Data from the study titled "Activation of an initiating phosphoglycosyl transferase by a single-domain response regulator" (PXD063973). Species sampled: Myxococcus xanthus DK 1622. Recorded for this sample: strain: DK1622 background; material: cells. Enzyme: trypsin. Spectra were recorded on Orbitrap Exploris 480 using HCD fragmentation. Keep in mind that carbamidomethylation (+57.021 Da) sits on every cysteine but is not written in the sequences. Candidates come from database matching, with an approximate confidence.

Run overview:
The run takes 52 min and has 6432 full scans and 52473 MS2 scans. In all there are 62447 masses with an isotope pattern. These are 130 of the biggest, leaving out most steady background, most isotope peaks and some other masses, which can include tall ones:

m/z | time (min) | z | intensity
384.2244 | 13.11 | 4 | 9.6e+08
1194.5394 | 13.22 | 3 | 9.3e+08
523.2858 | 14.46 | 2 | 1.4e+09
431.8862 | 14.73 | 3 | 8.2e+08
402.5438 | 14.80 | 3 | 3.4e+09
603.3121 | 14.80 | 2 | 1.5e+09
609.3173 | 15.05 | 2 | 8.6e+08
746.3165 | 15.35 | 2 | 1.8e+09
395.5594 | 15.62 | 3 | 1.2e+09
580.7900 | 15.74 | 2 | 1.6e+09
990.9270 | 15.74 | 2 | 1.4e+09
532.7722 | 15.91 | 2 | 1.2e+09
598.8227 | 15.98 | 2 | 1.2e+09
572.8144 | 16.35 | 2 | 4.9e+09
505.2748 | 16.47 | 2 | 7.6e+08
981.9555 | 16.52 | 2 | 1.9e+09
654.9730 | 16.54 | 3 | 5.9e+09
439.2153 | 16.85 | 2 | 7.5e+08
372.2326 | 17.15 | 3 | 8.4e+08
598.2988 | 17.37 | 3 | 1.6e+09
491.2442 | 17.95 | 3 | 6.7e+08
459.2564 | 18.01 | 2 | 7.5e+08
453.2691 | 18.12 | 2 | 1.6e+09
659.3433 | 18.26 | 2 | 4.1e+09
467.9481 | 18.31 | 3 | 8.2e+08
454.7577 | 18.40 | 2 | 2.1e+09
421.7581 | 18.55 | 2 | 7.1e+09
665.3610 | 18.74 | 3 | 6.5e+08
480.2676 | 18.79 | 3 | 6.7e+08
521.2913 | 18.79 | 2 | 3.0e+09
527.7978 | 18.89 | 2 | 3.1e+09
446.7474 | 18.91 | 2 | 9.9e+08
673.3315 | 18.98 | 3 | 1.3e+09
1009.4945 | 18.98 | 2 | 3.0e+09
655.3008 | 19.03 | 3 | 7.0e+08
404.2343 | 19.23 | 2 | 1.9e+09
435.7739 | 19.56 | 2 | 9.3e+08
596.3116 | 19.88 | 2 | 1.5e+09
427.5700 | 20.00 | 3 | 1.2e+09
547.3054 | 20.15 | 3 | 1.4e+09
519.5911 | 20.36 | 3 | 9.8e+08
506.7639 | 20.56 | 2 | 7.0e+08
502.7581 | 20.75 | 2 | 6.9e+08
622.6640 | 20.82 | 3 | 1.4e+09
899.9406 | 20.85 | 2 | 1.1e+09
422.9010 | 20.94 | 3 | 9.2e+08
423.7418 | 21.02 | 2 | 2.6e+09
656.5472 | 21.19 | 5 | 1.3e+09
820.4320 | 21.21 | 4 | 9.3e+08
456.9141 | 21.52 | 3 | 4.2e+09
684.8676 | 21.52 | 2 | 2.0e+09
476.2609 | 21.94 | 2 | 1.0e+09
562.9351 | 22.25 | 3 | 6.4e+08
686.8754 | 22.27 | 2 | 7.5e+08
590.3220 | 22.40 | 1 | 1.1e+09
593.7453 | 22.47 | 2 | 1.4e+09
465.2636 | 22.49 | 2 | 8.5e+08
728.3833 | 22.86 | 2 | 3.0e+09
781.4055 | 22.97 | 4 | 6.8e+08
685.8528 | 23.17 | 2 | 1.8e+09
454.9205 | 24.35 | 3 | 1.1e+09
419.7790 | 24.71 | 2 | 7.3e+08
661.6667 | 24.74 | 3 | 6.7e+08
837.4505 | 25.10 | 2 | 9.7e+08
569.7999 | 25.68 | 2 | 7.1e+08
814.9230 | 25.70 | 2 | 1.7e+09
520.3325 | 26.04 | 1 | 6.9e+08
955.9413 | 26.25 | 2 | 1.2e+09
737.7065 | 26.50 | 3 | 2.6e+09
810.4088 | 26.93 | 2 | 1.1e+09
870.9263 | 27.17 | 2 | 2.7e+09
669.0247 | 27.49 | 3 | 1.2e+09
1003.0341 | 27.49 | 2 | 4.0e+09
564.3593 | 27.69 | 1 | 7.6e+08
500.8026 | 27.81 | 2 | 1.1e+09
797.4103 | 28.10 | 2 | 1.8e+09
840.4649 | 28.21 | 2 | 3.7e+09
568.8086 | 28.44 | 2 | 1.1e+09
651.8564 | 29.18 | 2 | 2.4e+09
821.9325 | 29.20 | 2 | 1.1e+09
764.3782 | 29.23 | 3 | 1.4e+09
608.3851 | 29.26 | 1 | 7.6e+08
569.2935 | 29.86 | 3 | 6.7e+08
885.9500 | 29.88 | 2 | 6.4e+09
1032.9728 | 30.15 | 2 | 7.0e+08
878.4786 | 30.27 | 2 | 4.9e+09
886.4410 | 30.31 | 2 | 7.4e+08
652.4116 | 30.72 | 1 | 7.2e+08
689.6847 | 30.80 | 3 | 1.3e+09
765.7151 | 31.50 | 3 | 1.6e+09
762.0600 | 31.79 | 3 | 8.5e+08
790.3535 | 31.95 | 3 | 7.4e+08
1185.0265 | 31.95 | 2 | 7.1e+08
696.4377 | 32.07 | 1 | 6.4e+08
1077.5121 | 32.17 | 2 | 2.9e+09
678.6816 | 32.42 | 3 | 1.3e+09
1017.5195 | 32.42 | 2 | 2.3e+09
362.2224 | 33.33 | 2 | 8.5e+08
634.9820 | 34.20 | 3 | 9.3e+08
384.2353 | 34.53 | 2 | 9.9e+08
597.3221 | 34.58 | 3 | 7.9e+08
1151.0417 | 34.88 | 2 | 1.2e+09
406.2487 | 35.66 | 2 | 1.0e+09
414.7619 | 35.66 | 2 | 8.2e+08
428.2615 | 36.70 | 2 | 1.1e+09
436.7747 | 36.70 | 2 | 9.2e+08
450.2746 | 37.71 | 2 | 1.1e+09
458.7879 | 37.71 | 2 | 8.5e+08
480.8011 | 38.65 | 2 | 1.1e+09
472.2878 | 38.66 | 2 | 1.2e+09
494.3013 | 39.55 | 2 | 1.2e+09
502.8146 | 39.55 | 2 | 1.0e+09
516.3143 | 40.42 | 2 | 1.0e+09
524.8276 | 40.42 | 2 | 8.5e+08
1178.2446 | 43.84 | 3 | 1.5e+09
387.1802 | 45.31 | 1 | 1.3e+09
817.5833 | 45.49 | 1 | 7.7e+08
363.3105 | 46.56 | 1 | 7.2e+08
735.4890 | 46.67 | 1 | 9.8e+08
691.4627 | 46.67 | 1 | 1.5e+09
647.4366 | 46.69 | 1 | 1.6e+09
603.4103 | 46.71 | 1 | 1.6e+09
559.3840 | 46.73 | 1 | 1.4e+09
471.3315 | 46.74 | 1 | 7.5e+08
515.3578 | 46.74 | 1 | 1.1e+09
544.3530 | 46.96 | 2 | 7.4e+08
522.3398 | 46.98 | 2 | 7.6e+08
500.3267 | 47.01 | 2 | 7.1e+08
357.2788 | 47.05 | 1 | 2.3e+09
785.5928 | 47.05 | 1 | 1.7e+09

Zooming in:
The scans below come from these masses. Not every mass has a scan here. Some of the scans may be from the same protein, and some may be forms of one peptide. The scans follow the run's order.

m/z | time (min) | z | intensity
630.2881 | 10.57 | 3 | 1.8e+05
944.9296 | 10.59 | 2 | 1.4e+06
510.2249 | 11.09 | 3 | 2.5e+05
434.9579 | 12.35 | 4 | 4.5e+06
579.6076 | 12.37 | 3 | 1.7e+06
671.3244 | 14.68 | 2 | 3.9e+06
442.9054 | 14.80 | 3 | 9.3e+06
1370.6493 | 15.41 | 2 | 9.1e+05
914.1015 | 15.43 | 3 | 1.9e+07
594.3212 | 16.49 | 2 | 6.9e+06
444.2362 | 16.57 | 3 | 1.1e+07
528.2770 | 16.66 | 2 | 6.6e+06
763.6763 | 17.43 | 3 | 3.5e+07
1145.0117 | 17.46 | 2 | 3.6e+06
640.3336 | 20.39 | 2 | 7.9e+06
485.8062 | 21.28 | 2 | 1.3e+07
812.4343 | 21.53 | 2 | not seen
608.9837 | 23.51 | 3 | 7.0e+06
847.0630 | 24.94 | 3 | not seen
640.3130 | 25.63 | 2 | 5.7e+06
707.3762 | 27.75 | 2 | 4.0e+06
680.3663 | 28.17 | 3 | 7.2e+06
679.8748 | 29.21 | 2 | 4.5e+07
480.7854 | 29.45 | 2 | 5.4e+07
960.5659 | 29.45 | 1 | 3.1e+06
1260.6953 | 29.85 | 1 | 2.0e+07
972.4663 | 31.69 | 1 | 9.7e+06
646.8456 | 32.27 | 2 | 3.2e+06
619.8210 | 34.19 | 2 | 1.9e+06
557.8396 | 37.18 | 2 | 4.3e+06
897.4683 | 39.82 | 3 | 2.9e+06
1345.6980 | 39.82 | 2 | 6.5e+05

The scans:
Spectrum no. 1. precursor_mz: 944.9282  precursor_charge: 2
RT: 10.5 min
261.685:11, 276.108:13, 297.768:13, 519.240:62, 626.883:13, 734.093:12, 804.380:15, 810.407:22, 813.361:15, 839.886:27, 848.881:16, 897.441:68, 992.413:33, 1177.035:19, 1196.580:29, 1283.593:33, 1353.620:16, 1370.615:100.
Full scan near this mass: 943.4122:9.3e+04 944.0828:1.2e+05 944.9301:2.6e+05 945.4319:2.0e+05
Candidates:
* RAPPESATSPDSSSPASASS [0.90]
From: Uncharacterized protein (MXAN_4293, Q1D4F5)
Peak assignments: 1370.615 (b14+); 897.441 (b9+); 519.240 (y6+); 1283.593 (b13+); 992.413 (y11+); 839.886 (b18-H2O++); 810.407 (b8+); 848.881 (b18++)

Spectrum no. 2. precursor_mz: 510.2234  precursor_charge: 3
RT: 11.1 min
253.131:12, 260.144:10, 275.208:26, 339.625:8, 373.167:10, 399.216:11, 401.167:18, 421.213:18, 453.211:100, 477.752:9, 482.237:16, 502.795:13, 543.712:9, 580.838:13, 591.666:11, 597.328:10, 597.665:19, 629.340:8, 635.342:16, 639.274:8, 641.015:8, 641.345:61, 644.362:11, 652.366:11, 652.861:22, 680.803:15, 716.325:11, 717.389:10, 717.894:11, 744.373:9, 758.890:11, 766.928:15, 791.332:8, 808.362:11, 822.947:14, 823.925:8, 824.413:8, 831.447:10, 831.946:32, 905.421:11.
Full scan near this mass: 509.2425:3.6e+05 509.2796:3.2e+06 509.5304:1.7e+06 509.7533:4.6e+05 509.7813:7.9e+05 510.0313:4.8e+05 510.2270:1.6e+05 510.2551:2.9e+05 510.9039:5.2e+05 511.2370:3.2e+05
Candidates:
* EHHNCLVEEGAPH [0.60]
From: HEAT repeat domain-containing protein (MXAN_7515, Q1CYA8), if the peptide is right
Peak assignments: 253.131 (y2+); 339.625 (b5++); 791.332 (b6+); 639.274 (y6+)

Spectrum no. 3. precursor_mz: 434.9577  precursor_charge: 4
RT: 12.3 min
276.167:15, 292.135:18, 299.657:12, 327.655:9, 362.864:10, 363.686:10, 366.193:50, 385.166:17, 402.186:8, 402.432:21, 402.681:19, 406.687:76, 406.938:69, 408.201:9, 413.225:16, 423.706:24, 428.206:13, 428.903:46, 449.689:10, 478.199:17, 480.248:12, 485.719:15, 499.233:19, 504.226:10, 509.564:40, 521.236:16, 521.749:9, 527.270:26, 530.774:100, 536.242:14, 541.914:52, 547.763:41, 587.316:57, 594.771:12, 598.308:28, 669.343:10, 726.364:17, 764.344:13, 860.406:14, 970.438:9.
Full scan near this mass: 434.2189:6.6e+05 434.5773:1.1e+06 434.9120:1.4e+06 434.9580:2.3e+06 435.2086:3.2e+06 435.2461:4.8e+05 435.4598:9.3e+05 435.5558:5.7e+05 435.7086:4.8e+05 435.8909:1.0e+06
Candidates:
* LPGSGHFADEGAANHTR [0.99]
From: N-succinylarginine dihydrolase (astB, Q1DDF6)
Peak assignments: 406.687 (y16++++); 406.938 (y16++++ isotope); 541.914 (y16+++); 509.564 (y15+++); 598.308 (y5+); 527.270 (y4+); 726.364 (y7+); 413.225 (y3+); 521.236 (y10++); 276.167 (y2+); 485.719 (y9++); 428.206 (y8++); 594.771 (y11++); 299.657 (y5++); 669.343 (y6+); 363.686 (y7++); 970.438 (y9+)

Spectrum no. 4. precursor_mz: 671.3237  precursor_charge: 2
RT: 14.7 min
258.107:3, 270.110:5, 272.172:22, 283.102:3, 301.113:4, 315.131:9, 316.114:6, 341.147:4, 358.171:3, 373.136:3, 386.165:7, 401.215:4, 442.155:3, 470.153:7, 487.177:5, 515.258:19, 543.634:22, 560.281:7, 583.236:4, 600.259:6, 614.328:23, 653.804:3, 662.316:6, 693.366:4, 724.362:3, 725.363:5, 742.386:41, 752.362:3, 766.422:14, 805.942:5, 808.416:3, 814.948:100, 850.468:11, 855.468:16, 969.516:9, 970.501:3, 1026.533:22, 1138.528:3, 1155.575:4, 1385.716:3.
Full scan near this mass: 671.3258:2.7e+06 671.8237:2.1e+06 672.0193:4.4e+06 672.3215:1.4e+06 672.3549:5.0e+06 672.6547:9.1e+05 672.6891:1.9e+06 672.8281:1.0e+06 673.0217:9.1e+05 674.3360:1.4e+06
Candidates:
* DAEGNIQVNEPR [0.99]
From: Radical SAM domain protein (MXAN_4603, Q1D3K2)
Peak assignments: 742.386 (y6+); 614.328 (y5+); 272.172 (y2+); 1026.533 (y9+); 515.258 (y4+); 855.468 (y7+); 969.516 (y8+); 470.153 (b5-NH3+); 600.259 (b6+); 662.316 (precursor-H2O++); 316.114 (b3+); 487.177 (b5+); 725.363 (y6-NH3+); 401.215 (y3+); 1155.575 (y10+); 583.236 (b6-NH3+); 341.147 (internal-NEP); 301.113 (internal-EGN); 258.107 (internal-AEG); 283.102 (internal-EGN-H2O); 373.136 (b4+)

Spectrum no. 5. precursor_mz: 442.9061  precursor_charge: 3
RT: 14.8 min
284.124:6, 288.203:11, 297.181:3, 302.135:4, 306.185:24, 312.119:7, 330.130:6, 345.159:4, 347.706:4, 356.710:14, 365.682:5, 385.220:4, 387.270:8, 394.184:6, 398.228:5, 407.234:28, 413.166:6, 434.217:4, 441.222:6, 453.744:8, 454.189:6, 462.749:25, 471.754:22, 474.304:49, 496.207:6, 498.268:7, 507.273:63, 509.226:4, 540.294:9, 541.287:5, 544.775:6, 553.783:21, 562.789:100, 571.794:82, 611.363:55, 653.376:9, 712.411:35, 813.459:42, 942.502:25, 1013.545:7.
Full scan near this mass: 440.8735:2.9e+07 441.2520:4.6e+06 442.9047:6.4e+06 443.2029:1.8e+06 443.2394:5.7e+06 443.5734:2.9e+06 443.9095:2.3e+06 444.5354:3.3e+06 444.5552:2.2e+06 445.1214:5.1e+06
Candidates:
* AIEAETTHSVLR [0.99]
From: N-succinylarginine dihydrolase (astB, Q1DDF6)
Peak assignments: 562.789 (y10-H2O++); 571.794 (y10++); 507.273 (y9++); 611.363 (y5+); 474.304 (y4+); 813.459 (y7+); 712.411 (y6+); 407.234 (y7++); 462.749 (y8-H2O++); 942.502 (y8+); 306.185 (y5++); 471.754 (y8++); 356.710 (y6++); 288.203 (y2+); 387.270 (y3+); 498.268 (y9-H2O++); 312.119 (internal-EAE-H2O); 1013.545 (y9+); 284.124 (internal-AET-H2O); 330.130 (internal-EAE); 398.228 (y7-H2O++); 302.135 (internal-AET); 347.706 (y6-H2O++); 297.181 (y5-H2O++)

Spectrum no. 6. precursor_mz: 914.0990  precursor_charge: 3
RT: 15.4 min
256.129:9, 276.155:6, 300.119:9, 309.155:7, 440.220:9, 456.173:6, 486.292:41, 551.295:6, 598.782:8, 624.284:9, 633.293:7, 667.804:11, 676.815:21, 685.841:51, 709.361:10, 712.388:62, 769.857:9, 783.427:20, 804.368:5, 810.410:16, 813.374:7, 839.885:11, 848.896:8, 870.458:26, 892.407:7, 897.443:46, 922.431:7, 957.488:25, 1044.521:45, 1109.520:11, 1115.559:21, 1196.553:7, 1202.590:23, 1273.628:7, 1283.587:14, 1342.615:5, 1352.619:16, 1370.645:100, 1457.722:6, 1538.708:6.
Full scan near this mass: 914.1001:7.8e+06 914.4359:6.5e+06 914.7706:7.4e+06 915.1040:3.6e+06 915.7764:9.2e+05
Against scan 1, the neutral mass is about 851.43 Da heavier. The peaks in common include that scan's b8+, b9+, b13+ and b18++.
Candidates:
* RAPPESATSPDSSSPASASSSAPEPLEK [0.99]
From: Uncharacterized protein (MXAN_4293, Q1D4F5)
Peak assignments: 1370.645 (precursor++); 712.388 (y6+); 685.841 (y14++); 897.443 (b9+); 1044.521 (y10+); 486.292 (y4+); 870.458 (y8+); 957.488 (y9+); 1202.590 (y12+); 1115.559 (y11+); 783.427 (y7+); 1352.619 (b14-H2O+); 810.410 (b8+); 1283.587 (b13+); 839.885 (b18-H2O++); 1109.520 (b11+); 709.361 (b7+); 256.129 (internal-SPA); 440.220 (b9-H2O++); 300.119 (internal-SPD); 769.857 (b16++); 598.782 (b12++); 848.896 (b18++); 922.431 (y19++); 633.293 (b13-H2O++); 1273.628 (y13+); 1196.553 (b12+); 892.407 (b19++); 813.374 (b17++); 551.295 (b5+); 1457.722 (y15+); 1538.708 (b16+); 276.155 (y2+); 804.368 (b17-H2O++)

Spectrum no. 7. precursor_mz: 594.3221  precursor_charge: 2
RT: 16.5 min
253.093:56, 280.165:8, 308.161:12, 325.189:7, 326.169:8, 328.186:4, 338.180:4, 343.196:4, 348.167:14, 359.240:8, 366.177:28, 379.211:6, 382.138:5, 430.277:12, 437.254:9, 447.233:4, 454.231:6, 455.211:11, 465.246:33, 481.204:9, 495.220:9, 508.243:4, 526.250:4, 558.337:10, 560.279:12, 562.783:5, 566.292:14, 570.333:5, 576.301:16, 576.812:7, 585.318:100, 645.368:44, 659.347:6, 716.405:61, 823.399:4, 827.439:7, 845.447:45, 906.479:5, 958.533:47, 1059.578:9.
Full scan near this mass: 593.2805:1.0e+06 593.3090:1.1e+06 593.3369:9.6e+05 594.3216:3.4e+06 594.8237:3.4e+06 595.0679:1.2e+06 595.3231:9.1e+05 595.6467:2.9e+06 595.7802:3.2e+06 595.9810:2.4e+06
Candidates:
* QTLEASQALAR [0.99]
From: N-succinylarginine dihydrolase (astB, Q1DDF6)
Peak assignments: 585.318 (precursor-H2O++); 716.405 (y7+); 958.533 (y9+); 845.447 (y8+); 645.368 (y6+); 430.277 (y4+); 455.211 (b4-NH3+); 558.337 (y5+); 1059.578 (y10+); 359.240 (y3+); 326.169 (b3-NH3+); 827.439 (y8-H2O+); 325.189 (b3-H2O+); 454.231 (b4-H2O+); 526.250 (b5-NH3+); 343.196 (b3+)

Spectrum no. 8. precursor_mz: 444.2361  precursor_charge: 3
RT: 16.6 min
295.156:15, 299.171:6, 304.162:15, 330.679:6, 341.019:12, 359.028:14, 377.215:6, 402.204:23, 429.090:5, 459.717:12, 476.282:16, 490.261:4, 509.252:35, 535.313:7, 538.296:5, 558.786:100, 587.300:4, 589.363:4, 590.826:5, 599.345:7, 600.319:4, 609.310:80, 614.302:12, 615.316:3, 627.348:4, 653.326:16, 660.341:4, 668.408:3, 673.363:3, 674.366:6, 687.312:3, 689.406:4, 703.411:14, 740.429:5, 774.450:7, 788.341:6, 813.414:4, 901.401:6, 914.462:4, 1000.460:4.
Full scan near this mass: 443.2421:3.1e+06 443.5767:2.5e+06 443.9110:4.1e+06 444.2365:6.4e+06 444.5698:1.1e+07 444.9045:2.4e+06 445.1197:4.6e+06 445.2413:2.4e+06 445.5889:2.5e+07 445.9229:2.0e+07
Candidates:
* LTVVDVDREER [0.99]
From: Exodeoxyribonuclease III (BHS09_25950, A0AAE6G365)
Peak assignments: 558.786 (y9++); 609.310 (y10++); 509.252 (y8++); 402.204 (y6++); 304.162 (y2+); 295.156 (y4++); 459.717 (y7++); 901.401 (y7-NH3+); 687.312 (y5-NH3+)

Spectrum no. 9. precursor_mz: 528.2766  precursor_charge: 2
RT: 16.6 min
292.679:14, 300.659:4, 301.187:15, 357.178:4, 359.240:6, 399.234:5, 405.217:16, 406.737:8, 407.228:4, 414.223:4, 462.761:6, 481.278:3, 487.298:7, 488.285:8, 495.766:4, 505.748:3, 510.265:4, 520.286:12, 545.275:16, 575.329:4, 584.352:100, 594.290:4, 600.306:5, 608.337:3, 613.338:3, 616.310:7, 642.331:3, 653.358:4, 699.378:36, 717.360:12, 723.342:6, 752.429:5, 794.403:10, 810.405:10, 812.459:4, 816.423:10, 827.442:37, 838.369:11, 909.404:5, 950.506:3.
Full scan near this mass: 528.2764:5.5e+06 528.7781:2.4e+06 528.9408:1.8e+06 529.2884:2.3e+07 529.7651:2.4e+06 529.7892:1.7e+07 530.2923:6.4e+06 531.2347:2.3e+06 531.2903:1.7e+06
Candidates:
* DLQDPQLAR [0.99]
From: N-succinylarginine dihydrolase (astB, Q1DDF6)
Peak assignments: 584.352 (y5+); 827.442 (y7+); 699.378 (y6+); 405.217 (y7-H2O++); 292.679 (y5++); 810.405 (b7+); 487.298 (y4+); 359.240 (y3+); 414.223 (y7++); 357.178 (b3+)

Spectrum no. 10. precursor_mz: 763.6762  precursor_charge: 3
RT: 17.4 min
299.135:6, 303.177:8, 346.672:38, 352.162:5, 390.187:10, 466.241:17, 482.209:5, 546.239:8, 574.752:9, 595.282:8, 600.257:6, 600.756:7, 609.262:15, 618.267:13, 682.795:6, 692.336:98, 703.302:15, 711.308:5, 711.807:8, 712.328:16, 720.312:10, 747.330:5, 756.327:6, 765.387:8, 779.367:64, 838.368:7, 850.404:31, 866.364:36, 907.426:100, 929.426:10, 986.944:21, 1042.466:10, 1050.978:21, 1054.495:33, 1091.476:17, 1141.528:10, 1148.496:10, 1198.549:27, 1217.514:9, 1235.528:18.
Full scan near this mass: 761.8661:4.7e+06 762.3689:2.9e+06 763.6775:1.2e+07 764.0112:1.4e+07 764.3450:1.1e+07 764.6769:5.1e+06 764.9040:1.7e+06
Candidates:
* STQDDRYPQGSFGASPEYGAR [0.99]
From: Uncharacterized protein (MXAN_4293, Q1D4F5)
Peak assignments: 907.426 (y9+); 692.336 (y6+); 779.367 (y7+); 346.672 (y6++); 866.364 (b7+); 1054.495 (y10+); 850.404 (y8+); 1198.549 (y12+); 986.944 (y18++); 1050.978 (y19++); 1235.528 (b11+); 466.241 (y4+); 1091.476 (b9+); 712.328 (y14++); 703.302 (b6+); 609.262 (b11-H2O++); 618.267 (b11++); 1148.496 (b10+); 720.312 (b13++); 1141.528 (y11+); 1042.466 (y19-NH3++); 390.187 (y7++); 929.426 (y17++); 574.752 (b10++); 1217.514 (b11-H2O+); 595.282 (y5+); 711.807 (b13-H2O++ isotope); 303.177 (y3+); 546.239 (b9++); 838.368 (a7+); 682.795 (b12-H2O++); 299.135 (b3-H2O+); 482.209 (b8++); 711.308 (b13-H2O++)

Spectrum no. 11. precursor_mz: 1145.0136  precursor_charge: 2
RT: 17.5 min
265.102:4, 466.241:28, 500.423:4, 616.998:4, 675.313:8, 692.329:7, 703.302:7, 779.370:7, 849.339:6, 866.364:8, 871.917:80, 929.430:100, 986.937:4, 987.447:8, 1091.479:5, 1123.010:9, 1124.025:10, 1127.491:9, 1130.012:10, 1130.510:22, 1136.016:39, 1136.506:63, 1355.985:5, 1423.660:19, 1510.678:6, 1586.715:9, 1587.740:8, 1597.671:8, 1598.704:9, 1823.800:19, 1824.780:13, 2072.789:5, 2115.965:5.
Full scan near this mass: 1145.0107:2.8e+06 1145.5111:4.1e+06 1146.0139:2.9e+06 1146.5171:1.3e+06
Same neutral mass as scan 10, in a different charge state and at about the same time. Shared peaks include that scan's b6+, b7+, b9+, y4+, y6+, y7+, y17++ and y18++.
Candidates:
* STQDDRYPQGSFGASPEYGAR [0.90]
From: Uncharacterized protein (MXAN_4293, Q1D4F5)
Peak assignments: 929.430 (y17++); 871.917 (y16++); 1136.506 (precursor-NH3++); 1136.016 (precursor-H2O++); 466.241 (y4+); 1423.660 (y14+); 1823.800 (b17+); 1586.715 (y15+); 866.364 (b7+); 1597.671 (b15+); 675.313 (y6-NH3+); 987.447 (y18++ isotope); 692.329 (y6+); 703.302 (b6+); 779.370 (y7+); 1510.678 (b14+); 849.339 (b7-NH3+); 1091.479 (b9+); 986.937 (y18++)

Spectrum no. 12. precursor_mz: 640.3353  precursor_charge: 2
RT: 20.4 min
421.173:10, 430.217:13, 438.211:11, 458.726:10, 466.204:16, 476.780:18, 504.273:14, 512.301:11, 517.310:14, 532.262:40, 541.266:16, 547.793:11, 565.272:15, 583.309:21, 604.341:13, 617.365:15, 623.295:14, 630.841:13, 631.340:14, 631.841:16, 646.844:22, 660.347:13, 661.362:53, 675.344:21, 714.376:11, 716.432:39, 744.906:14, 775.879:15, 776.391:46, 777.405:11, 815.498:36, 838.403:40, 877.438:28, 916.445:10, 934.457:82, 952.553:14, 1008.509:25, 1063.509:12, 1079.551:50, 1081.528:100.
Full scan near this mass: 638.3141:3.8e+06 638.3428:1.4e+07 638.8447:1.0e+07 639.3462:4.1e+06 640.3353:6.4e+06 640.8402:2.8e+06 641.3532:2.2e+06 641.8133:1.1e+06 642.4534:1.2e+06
Candidates:
* VVFGTDGSASAIR [0.99]
From: Kynurenine 3-monooxygenase (kmo, Q1DDU6)
Peak assignments: 1081.528 (y11+); 934.457 (y10+); 661.362 (y7+); 776.391 (y8+); 532.262 (y11-H2O++); 877.438 (y9+); 541.266 (y11++); 517.310 (y5+); 604.341 (y6+); 430.217 (y9-H2O++); 1063.509 (y11-H2O+); 916.445 (y10-H2O+); 458.726 (y10-H2O++); 421.173 (internal-FGTD)
Probably mixed in: AGEAHVVLSLER (2+, m/z 640.85): 466.204 (b5+); 565.272 (b6+); 617.365 (y5+); 716.432 (y6+); 815.498 (y7+); 952.553 (y8+)

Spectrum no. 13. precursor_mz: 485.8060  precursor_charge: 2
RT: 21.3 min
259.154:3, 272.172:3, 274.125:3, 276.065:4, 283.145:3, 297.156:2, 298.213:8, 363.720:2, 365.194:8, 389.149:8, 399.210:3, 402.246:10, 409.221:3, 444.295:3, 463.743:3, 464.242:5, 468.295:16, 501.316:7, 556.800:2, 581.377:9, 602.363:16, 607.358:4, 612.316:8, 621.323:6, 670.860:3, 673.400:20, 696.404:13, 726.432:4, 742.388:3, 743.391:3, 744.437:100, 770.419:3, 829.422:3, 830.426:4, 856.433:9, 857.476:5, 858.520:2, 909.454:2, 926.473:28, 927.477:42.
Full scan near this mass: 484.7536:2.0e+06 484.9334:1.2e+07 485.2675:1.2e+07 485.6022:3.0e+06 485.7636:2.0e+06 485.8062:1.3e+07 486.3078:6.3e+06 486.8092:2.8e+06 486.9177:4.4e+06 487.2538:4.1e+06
Candidates:
* LIAATVGGIR [0.99]
From: Exodeoxyribonuclease III (BHS09_25950, A0AAE6G365)
Peak assignments: 744.437 (y8+); 673.400 (y7+); 602.363 (y6+); 402.246 (y4+); 298.213 (b3+); 501.316 (y5+); 726.432 (y8-H2O+); 363.720 (y8-H2O++)

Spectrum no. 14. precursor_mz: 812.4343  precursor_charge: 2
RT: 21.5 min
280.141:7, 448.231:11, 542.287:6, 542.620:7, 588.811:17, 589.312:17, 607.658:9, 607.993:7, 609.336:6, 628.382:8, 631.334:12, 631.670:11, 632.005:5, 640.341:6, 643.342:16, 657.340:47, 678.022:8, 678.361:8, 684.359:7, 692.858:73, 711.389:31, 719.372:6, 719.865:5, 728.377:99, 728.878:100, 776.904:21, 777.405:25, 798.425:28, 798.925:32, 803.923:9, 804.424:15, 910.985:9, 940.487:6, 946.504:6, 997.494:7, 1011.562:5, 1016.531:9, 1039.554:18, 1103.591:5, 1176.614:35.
Candidates: no peptide assigned

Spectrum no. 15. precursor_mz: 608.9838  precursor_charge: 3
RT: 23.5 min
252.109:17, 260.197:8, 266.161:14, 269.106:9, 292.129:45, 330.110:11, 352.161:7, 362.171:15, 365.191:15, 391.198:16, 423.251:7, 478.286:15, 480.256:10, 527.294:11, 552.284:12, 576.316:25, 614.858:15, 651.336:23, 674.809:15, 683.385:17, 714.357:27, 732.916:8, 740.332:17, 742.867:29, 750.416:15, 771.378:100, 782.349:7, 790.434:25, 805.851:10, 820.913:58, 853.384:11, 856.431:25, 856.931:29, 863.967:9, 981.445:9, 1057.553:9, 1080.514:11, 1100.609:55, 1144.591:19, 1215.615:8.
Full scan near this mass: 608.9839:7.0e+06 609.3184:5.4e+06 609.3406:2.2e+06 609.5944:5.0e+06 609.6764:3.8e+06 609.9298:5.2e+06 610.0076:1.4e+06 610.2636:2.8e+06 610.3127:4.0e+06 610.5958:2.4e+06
Candidates:
* IAVGGPDASTFKEEYLK [0.99]
From: Radical SAM domain protein (MXAN_4603, Q1D3K2)
Peak assignments: 771.378 (y14++); 820.913 (y15++); 742.867 (y13++); 856.931 (y16++ isotope); 714.357 (y12++); 856.431 (y16++); 1144.591 (b12+); 1057.553 (y8+); 1215.615 (y10+); 260.197 (y2+)
Probably mixed in: ESMMMHVQAMNDFQK (3+, m/z 609.60): 782.349 (y6+); 853.384 (y7+); 981.445 (y8+); 1080.514 (y9+)

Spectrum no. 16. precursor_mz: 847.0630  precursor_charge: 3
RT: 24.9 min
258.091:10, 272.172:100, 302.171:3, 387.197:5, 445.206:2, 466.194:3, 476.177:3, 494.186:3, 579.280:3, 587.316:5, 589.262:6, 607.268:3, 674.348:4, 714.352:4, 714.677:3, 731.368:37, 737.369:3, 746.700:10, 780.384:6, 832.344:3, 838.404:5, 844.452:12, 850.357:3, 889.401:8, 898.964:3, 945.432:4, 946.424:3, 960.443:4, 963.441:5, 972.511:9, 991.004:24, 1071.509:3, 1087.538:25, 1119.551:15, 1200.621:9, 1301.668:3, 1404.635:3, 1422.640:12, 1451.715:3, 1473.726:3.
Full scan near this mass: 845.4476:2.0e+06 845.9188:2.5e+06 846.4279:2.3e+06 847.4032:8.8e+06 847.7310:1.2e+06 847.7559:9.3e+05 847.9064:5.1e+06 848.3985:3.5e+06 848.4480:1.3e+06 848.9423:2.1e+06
Candidates:
* LTSSASSMWTANAATVAPSADTADGR [0.60]
From: N-succinylarginine dihydrolase (astB, Q1DDF6), if the peptide is right
Peak assignments: 889.401 (y9+); 960.443 (y10+); 302.171 (b3+); 445.206 (y9++)

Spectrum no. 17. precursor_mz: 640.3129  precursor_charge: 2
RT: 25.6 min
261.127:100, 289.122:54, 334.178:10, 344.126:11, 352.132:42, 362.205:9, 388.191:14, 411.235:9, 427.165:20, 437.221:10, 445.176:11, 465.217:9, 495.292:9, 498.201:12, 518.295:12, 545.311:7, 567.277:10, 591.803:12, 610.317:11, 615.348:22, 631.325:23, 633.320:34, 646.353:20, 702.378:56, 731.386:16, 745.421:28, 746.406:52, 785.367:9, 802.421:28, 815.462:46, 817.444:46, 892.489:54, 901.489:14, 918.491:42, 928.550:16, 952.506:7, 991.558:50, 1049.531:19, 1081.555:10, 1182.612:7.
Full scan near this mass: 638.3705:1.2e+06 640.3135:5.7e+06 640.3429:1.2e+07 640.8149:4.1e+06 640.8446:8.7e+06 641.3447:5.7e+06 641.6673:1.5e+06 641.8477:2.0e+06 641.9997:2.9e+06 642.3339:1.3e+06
Candidates:
* ETMTALDELTR [0.99]
From: N-succinylarginine dihydrolase (astB, Q1DDF6)
Peak assignments: 746.406 (y6+); 817.444 (y7+); 918.491 (y8+); 633.320 (y5+); 1049.531 (y9+); 518.295 (y4+); 445.176 (b4-H2O+); 344.126 (b3-H2O+); 567.277 (y10-NH3++)

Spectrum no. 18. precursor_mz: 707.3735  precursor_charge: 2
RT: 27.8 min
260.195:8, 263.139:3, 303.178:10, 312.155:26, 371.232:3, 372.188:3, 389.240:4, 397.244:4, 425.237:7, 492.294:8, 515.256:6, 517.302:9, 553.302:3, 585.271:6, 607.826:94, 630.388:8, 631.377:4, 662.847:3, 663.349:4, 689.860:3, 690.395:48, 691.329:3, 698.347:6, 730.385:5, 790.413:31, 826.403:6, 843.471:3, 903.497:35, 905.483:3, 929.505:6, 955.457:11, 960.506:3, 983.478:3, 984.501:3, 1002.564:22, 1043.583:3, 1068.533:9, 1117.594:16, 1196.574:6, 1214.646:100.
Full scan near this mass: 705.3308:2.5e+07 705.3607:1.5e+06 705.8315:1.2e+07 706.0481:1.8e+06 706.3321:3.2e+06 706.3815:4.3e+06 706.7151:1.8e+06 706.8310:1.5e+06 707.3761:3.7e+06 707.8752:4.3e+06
Candidates:
* AQPDVLCLQELK [0.99]
From: Exodeoxyribonuclease III (BHS09_25950, A0AAE6G365)
Peak assignments: 1214.646 (y10+); 607.826 (y10++); 903.497 (y7+); 790.413 (y6+); 312.155 (internal-PDV); 1002.564 (y8+); 1117.594 (y9+); 517.302 (y4+); 630.388 (y5+); 260.195 (y2+); 425.237 (internal-PDVL); 585.271 (internal-PDVLC); 389.240 (y3+); 663.349 (y11-H2O++ isotope); 371.232 (y3-H2O+); 662.847 (y11-H2O++)

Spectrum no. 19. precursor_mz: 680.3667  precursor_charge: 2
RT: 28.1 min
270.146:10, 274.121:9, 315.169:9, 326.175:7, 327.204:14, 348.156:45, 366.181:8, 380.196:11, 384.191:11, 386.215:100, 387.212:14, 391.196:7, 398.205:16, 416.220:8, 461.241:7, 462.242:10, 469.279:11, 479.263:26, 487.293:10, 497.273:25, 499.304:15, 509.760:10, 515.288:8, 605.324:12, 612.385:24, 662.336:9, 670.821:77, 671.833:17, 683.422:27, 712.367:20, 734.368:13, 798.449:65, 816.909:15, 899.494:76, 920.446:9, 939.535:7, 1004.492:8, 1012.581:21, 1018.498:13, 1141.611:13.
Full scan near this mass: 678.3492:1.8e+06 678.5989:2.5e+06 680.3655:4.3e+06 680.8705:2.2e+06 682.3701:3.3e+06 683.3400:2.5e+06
Candidates:
* FAELTN(+0.98)ALIPGGR [0.99]
From: Uncharacterized protein (MXAN_4293, Q1D4F5)
Peak assignments: 386.215 (y4+); 899.494 (y9+); 798.449 (y8+); 348.156 (b3+); 683.422 (y7+); 612.385 (y6+); 1012.581 (y10+); 499.304 (y5+); 461.241 (b4+)

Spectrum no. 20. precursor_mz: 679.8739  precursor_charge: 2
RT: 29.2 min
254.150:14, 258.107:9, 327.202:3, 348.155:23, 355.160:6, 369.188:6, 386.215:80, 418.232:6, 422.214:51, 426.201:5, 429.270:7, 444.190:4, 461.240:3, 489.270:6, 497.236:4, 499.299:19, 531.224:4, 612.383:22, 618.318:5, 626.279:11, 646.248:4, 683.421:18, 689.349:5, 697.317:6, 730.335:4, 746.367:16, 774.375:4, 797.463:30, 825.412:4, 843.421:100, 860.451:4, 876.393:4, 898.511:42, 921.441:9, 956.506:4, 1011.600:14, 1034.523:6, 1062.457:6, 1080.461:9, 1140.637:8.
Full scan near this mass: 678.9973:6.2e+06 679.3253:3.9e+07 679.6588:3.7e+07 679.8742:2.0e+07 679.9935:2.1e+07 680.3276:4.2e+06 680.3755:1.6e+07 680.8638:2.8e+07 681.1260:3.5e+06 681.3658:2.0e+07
Relative to scan 19, the neutral mass is about 0.99 Da lighter. Shared peaks include that scan's b3+, b4+, y4+, y5+, y6+ and y7+. Shifted by that mass: scan 19's y8+ to 797.463, y9+ to 898.511, y10+ to 1011.600.
Candidates:
* FAELTNALIPGGR [0.99]
From: Uncharacterized protein (MXAN_4293, Q1D4F5)
Peak assignments: 843.421 (b8-NH3+); 386.215 (y4+); 898.511 (y9+); 797.463 (y8+); 348.155 (b3+); 612.383 (y6+); 499.299 (y5+); 683.421 (y7+); 1011.600 (y10+); 1140.637 (y11+); 369.188 (y4-NH3+); 730.335 (b7-NH3+); 956.506 (b9-NH3+); 860.451 (b8+); 461.240 (b4+)
Probably mixed in: GTLYDSWQEIPGAEAAEAK (3+, m/z 679.33): 418.232 (y4+); 489.270 (y5+); 689.349 (y7+); 746.367 (y8+); 1080.461 (b9+)

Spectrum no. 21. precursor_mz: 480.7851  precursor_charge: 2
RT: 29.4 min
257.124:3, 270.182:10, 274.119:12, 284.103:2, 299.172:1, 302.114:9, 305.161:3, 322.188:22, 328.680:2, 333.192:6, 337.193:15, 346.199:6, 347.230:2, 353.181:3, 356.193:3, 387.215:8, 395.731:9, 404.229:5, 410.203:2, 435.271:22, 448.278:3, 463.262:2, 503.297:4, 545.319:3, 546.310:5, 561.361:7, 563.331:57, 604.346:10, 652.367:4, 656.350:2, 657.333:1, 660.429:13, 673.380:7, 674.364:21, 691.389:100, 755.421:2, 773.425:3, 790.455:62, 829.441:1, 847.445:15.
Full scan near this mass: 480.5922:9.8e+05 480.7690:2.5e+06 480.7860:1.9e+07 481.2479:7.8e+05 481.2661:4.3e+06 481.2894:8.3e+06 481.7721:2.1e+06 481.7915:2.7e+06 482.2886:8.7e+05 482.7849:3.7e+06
Candidates:
* GLVQQLFR [0.99]
From: Uncharacterized protein (MXAN_4293, Q1D4F5)
Peak assignments: 691.389 (y5+); 790.455 (y6+); 563.331 (y4+); 322.188 (y2+); 435.271 (y3+); 674.364 (y5-NH3+); 270.182 (b3+); 395.731 (y6++); 387.215 (y6-NH3++); 346.199 (y5++); 773.425 (y6-NH3+); 257.124 (internal-QQ); 545.319 (y4-H2O+); 305.161 (y2-NH3+); 356.193 (internal-VQQ)
Probably mixed in: DWVLTLSK (2+, m/z 481.27): 302.114 (b2+); 347.230 (y3+); 448.278 (y4+); 561.361 (y5+); 660.429 (y6+)

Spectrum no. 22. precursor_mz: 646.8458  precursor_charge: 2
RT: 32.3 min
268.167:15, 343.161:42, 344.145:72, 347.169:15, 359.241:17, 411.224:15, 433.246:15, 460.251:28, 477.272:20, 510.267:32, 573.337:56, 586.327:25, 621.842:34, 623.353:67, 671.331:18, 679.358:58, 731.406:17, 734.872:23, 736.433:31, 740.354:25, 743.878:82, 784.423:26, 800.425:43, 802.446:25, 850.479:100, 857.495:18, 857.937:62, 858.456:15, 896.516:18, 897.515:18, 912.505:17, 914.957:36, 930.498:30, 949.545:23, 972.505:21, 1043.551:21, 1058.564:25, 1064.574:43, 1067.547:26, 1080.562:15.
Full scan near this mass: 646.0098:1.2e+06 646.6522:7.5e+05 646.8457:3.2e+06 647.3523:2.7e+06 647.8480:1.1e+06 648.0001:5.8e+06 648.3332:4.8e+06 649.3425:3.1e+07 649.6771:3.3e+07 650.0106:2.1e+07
Candidates:
* DLDVNILTYAR [0.99]
From: Radical SAM domain protein (MXAN_4603, Q1D3K2)
Peak assignments: 850.479 (y7+); 344.145 (b3+); 623.353 (y5+); 1064.574 (y9+); 510.267 (y4+); 736.433 (y6+); 949.545 (y8+)

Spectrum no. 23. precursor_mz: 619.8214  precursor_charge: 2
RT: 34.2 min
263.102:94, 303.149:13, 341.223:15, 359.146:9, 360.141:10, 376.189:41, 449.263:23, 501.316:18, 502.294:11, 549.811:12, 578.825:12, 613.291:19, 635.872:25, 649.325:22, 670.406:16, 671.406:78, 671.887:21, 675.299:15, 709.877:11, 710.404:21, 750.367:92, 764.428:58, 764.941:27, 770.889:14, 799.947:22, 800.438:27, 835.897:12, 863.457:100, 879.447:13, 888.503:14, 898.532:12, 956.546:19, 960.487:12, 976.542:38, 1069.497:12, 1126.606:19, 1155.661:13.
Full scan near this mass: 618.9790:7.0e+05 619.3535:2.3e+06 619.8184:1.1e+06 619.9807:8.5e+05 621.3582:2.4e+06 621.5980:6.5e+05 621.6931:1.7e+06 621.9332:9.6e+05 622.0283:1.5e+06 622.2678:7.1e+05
Candidates:
* DFLLTEEMLK [0.90]
From: Radical SAM domain protein (MXAN_4603, Q1D3K2)
Peak assignments: 863.457 (y7+); 263.102 (b2+); 750.367 (y6+); 376.189 (b3+); 976.542 (y8+); 649.325 (y5+); 360.141 (internal-TEE)

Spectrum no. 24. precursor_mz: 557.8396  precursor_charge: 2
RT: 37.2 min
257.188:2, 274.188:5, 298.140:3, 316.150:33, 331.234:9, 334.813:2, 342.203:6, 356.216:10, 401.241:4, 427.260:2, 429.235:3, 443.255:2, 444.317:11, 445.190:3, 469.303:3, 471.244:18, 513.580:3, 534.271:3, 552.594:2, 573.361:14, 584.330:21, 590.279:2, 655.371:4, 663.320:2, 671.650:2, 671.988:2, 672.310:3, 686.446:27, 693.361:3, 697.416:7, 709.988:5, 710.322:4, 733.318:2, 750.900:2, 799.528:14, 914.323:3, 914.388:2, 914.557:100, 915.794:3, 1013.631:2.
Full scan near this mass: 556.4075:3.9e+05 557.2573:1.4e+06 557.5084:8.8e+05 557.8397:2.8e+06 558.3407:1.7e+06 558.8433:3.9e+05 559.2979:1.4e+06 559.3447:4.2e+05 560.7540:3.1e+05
Candidates:
* TVDIIELLAK [0.99]
From: Radical SAM domain protein (MXAN_4603, Q1D3K2)
Peak assignments: 914.557 (y8+); 316.150 (b3+); 686.446 (y6+); 471.244 (internal-DIIE); 799.528 (y7+); 573.361 (y5+); 444.317 (y4+); 356.216 (internal-IIE); 331.234 (y3+); 342.203 (internal-DII); 401.241 (a4+); 429.235 (b4+); 469.303 (internal-IIEL); 298.140 (b3-H2O+); 1013.631 (y9+)

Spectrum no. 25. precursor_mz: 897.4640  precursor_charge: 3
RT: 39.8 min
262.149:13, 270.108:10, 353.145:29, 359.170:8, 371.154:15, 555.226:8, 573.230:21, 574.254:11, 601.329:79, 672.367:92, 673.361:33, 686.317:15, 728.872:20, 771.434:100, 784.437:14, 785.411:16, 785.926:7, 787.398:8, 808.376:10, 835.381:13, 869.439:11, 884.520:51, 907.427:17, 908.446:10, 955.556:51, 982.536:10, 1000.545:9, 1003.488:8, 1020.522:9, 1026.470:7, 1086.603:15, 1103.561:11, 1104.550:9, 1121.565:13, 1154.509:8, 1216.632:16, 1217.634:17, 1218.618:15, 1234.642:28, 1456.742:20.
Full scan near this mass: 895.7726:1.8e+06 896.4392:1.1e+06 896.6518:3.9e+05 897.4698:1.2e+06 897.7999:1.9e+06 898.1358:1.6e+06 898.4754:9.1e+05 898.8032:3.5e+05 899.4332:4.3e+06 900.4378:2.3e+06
Candidates:
* AYPFNSQVLTLPDGTMAIVAPIESR [0.99]
From: N-succinylarginine dihydrolase (astB, Q1DDF6)
Peak assignments: 771.434 (y7+); 672.367 (y6+); 601.329 (y5+); 884.520 (y8+); 955.556 (y9+); 1234.642 (b11+); 573.230 (internal-PDGTMA); 1456.742 (y14+); 728.872 (y14++); 1217.634 (b11-NH3+); 907.427 (b8+); 1216.632 (b11-H2O+); 785.411 (y15++); 1086.603 (y10+); 371.154 (internal-PDGT); 1121.565 (b10+); 262.149 (y2+); 1103.561 (b10-H2O+); 270.108 (internal-PDG); 1104.550 (b10-NH3+); 1020.522 (b9+); 359.170 (internal-PFN); 1003.488 (b9-NH3+)

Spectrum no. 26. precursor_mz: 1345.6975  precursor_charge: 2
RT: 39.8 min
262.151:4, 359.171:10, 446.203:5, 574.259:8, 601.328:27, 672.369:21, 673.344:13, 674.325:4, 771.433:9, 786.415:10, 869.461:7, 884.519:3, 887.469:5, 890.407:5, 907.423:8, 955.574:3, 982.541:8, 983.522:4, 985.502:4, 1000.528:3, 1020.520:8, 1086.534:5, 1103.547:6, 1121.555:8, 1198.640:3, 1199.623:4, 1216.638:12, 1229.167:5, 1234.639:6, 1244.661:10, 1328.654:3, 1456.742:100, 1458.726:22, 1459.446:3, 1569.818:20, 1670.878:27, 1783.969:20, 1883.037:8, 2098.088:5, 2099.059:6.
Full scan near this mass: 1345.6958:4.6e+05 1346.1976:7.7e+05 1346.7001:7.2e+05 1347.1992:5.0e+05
Same neutral mass as scan 25, at another charge and at about the same time. Shared peaks include that scan's b11+, y2+, y5+, y6+, y7+, y8+, y9+ and y14+.
Candidates:
* AYPFNSQVLTLPDGTMAIVAPIESR [0.99]
From: N-succinylarginine dihydrolase (astB, Q1DDF6)
Peak assignments: 1456.742 (y14+); 1670.878 (y16+); 601.328 (y5+); 672.369 (y6+); 1569.818 (y15+); 1783.969 (y17+); 1216.638 (b11-H2O+); 1244.661 (y12+); 359.171 (internal-PFN); 771.433 (y7+); 1883.037 (y18+); 1020.520 (b9+); 574.259 (internal-PFNSQ); 907.423 (b8+); 1121.555 (b10+); 1103.547 (b10-H2O+); 1234.639 (b11+); 446.203 (internal-PFNS); 890.407 (b8-NH3+); 2098.088 (y20+); 262.151 (y2+); 955.574 (y9+); 884.519 (y8+)

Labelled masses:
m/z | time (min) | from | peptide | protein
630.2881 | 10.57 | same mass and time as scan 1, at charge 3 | RAPPESATSPDSSSPASASS | Uncharacterized protein (Q1D4F5)
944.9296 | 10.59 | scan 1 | RAPPESATSPDSSSPASASS | Uncharacterized protein (Q1D4F5)
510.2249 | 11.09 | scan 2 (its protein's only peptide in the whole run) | EHHNCLVEEGAPH (uncertain) | HEAT repeat domain-containing protein (Q1CYA8), if the peptide is right (rests on one peptide)
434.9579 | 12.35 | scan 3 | LPGSGHFADEGAANHTR | astB
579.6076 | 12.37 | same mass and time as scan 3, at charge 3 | LPGSGHFADEGAANHTR | astB
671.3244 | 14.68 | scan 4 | DAEGNIQVNEPR | Radical SAM domain protein (Q1D3K2)
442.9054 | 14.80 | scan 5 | AIEAETTHSVLR | astB
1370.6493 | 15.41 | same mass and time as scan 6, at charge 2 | RAPPESATSPDSSSPASASSSAPEPLEK | Uncharacterized protein (Q1D4F5)
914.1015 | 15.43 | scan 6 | RAPPESATSPDSSSPASASSSAPEPLEK | Uncharacterized protein (Q1D4F5)
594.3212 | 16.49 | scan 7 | QTLEASQALAR | astB
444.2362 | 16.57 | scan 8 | LTVVDVDREER | Exodeoxyribonuclease III (A0AAE6G365)
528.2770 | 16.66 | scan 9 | DLQDPQLAR | astB
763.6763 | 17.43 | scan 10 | STQDDRYPQGSFGASPEYGAR | Uncharacterized protein (Q1D4F5)
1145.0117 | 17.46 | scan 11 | STQDDRYPQGSFGASPEYGAR | Uncharacterized protein (Q1D4F5)
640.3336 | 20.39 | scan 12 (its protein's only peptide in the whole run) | VVFGTDGSASAIR | kmo (rests on one peptide)
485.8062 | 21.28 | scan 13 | LIAATVGGIR | Exodeoxyribonuclease III (A0AAE6G365)
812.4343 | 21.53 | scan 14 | no label | -
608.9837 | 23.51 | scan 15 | IAVGGPDASTFKEEYLK | Radical SAM domain protein (Q1D3K2)
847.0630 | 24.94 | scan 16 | LTSSASSMWTANAATVAPSADTADGR (uncertain) | astB, if the peptide is right
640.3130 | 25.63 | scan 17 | ETMTALDELTR | astB
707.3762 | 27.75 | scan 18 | AQPDVLCLQELK | Exodeoxyribonuclease III (A0AAE6G365)
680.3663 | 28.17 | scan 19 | FAELTN(+0.98)ALIPGGR | Uncharacterized protein (Q1D4F5)
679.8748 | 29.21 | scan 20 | FAELTNALIPGGR | Uncharacterized protein (Q1D4F5)
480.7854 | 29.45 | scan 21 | GLVQQLFR | Uncharacterized protein (Q1D4F5)
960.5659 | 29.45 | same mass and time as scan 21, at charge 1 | GLVQQLFR | Uncharacterized protein (Q1D4F5)
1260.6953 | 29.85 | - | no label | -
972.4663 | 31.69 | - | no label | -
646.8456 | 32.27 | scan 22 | DLDVNILTYAR | Radical SAM domain protein (Q1D3K2)
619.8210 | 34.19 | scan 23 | DFLLTEEMLK | Radical SAM domain protein (Q1D3K2)
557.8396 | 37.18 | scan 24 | TVDIIELLAK | Radical SAM domain protein (Q1D3K2)
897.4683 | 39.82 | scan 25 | AYPFNSQVLTLPDGTMAIVAPIESR | astB
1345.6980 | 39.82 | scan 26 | AYPFNSQVLTLPDGTMAIVAPIESR | astB

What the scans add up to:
- Scans 1, 6, 10, 11, 19, 20 and 21: 5 peptides of Uncharacterized protein (MXAN_4293, Q1D4F5). These scans cover residues 3-44 and 126-153 of its 157 residues.
- Scans 3, 5, 7, 9, 17, 25 and 26: 6 peptides of N-succinylarginine dihydrolase (astB, Q1DDF6). These scans cover residues 137-148, 163-179, 211-221, 301-325 and 409-428 of its 440 residues. Scan 16 may belong here too.
- Scans 4, 15, 22, 23 and 24: 5 peptides of Radical SAM domain protein (MXAN_4603, Q1D3K2). These scans cover residues 68-77, 222-238, 274-285, 343-352 and 382-392 of its 588 residues.
- Scans 8, 13 and 18: 3 peptides of Exodeoxyribonuclease III (BHS09_25950, A0AAE6G365). These scans cover residues 25-36, 91-100 and 229-239 of its 256 residues.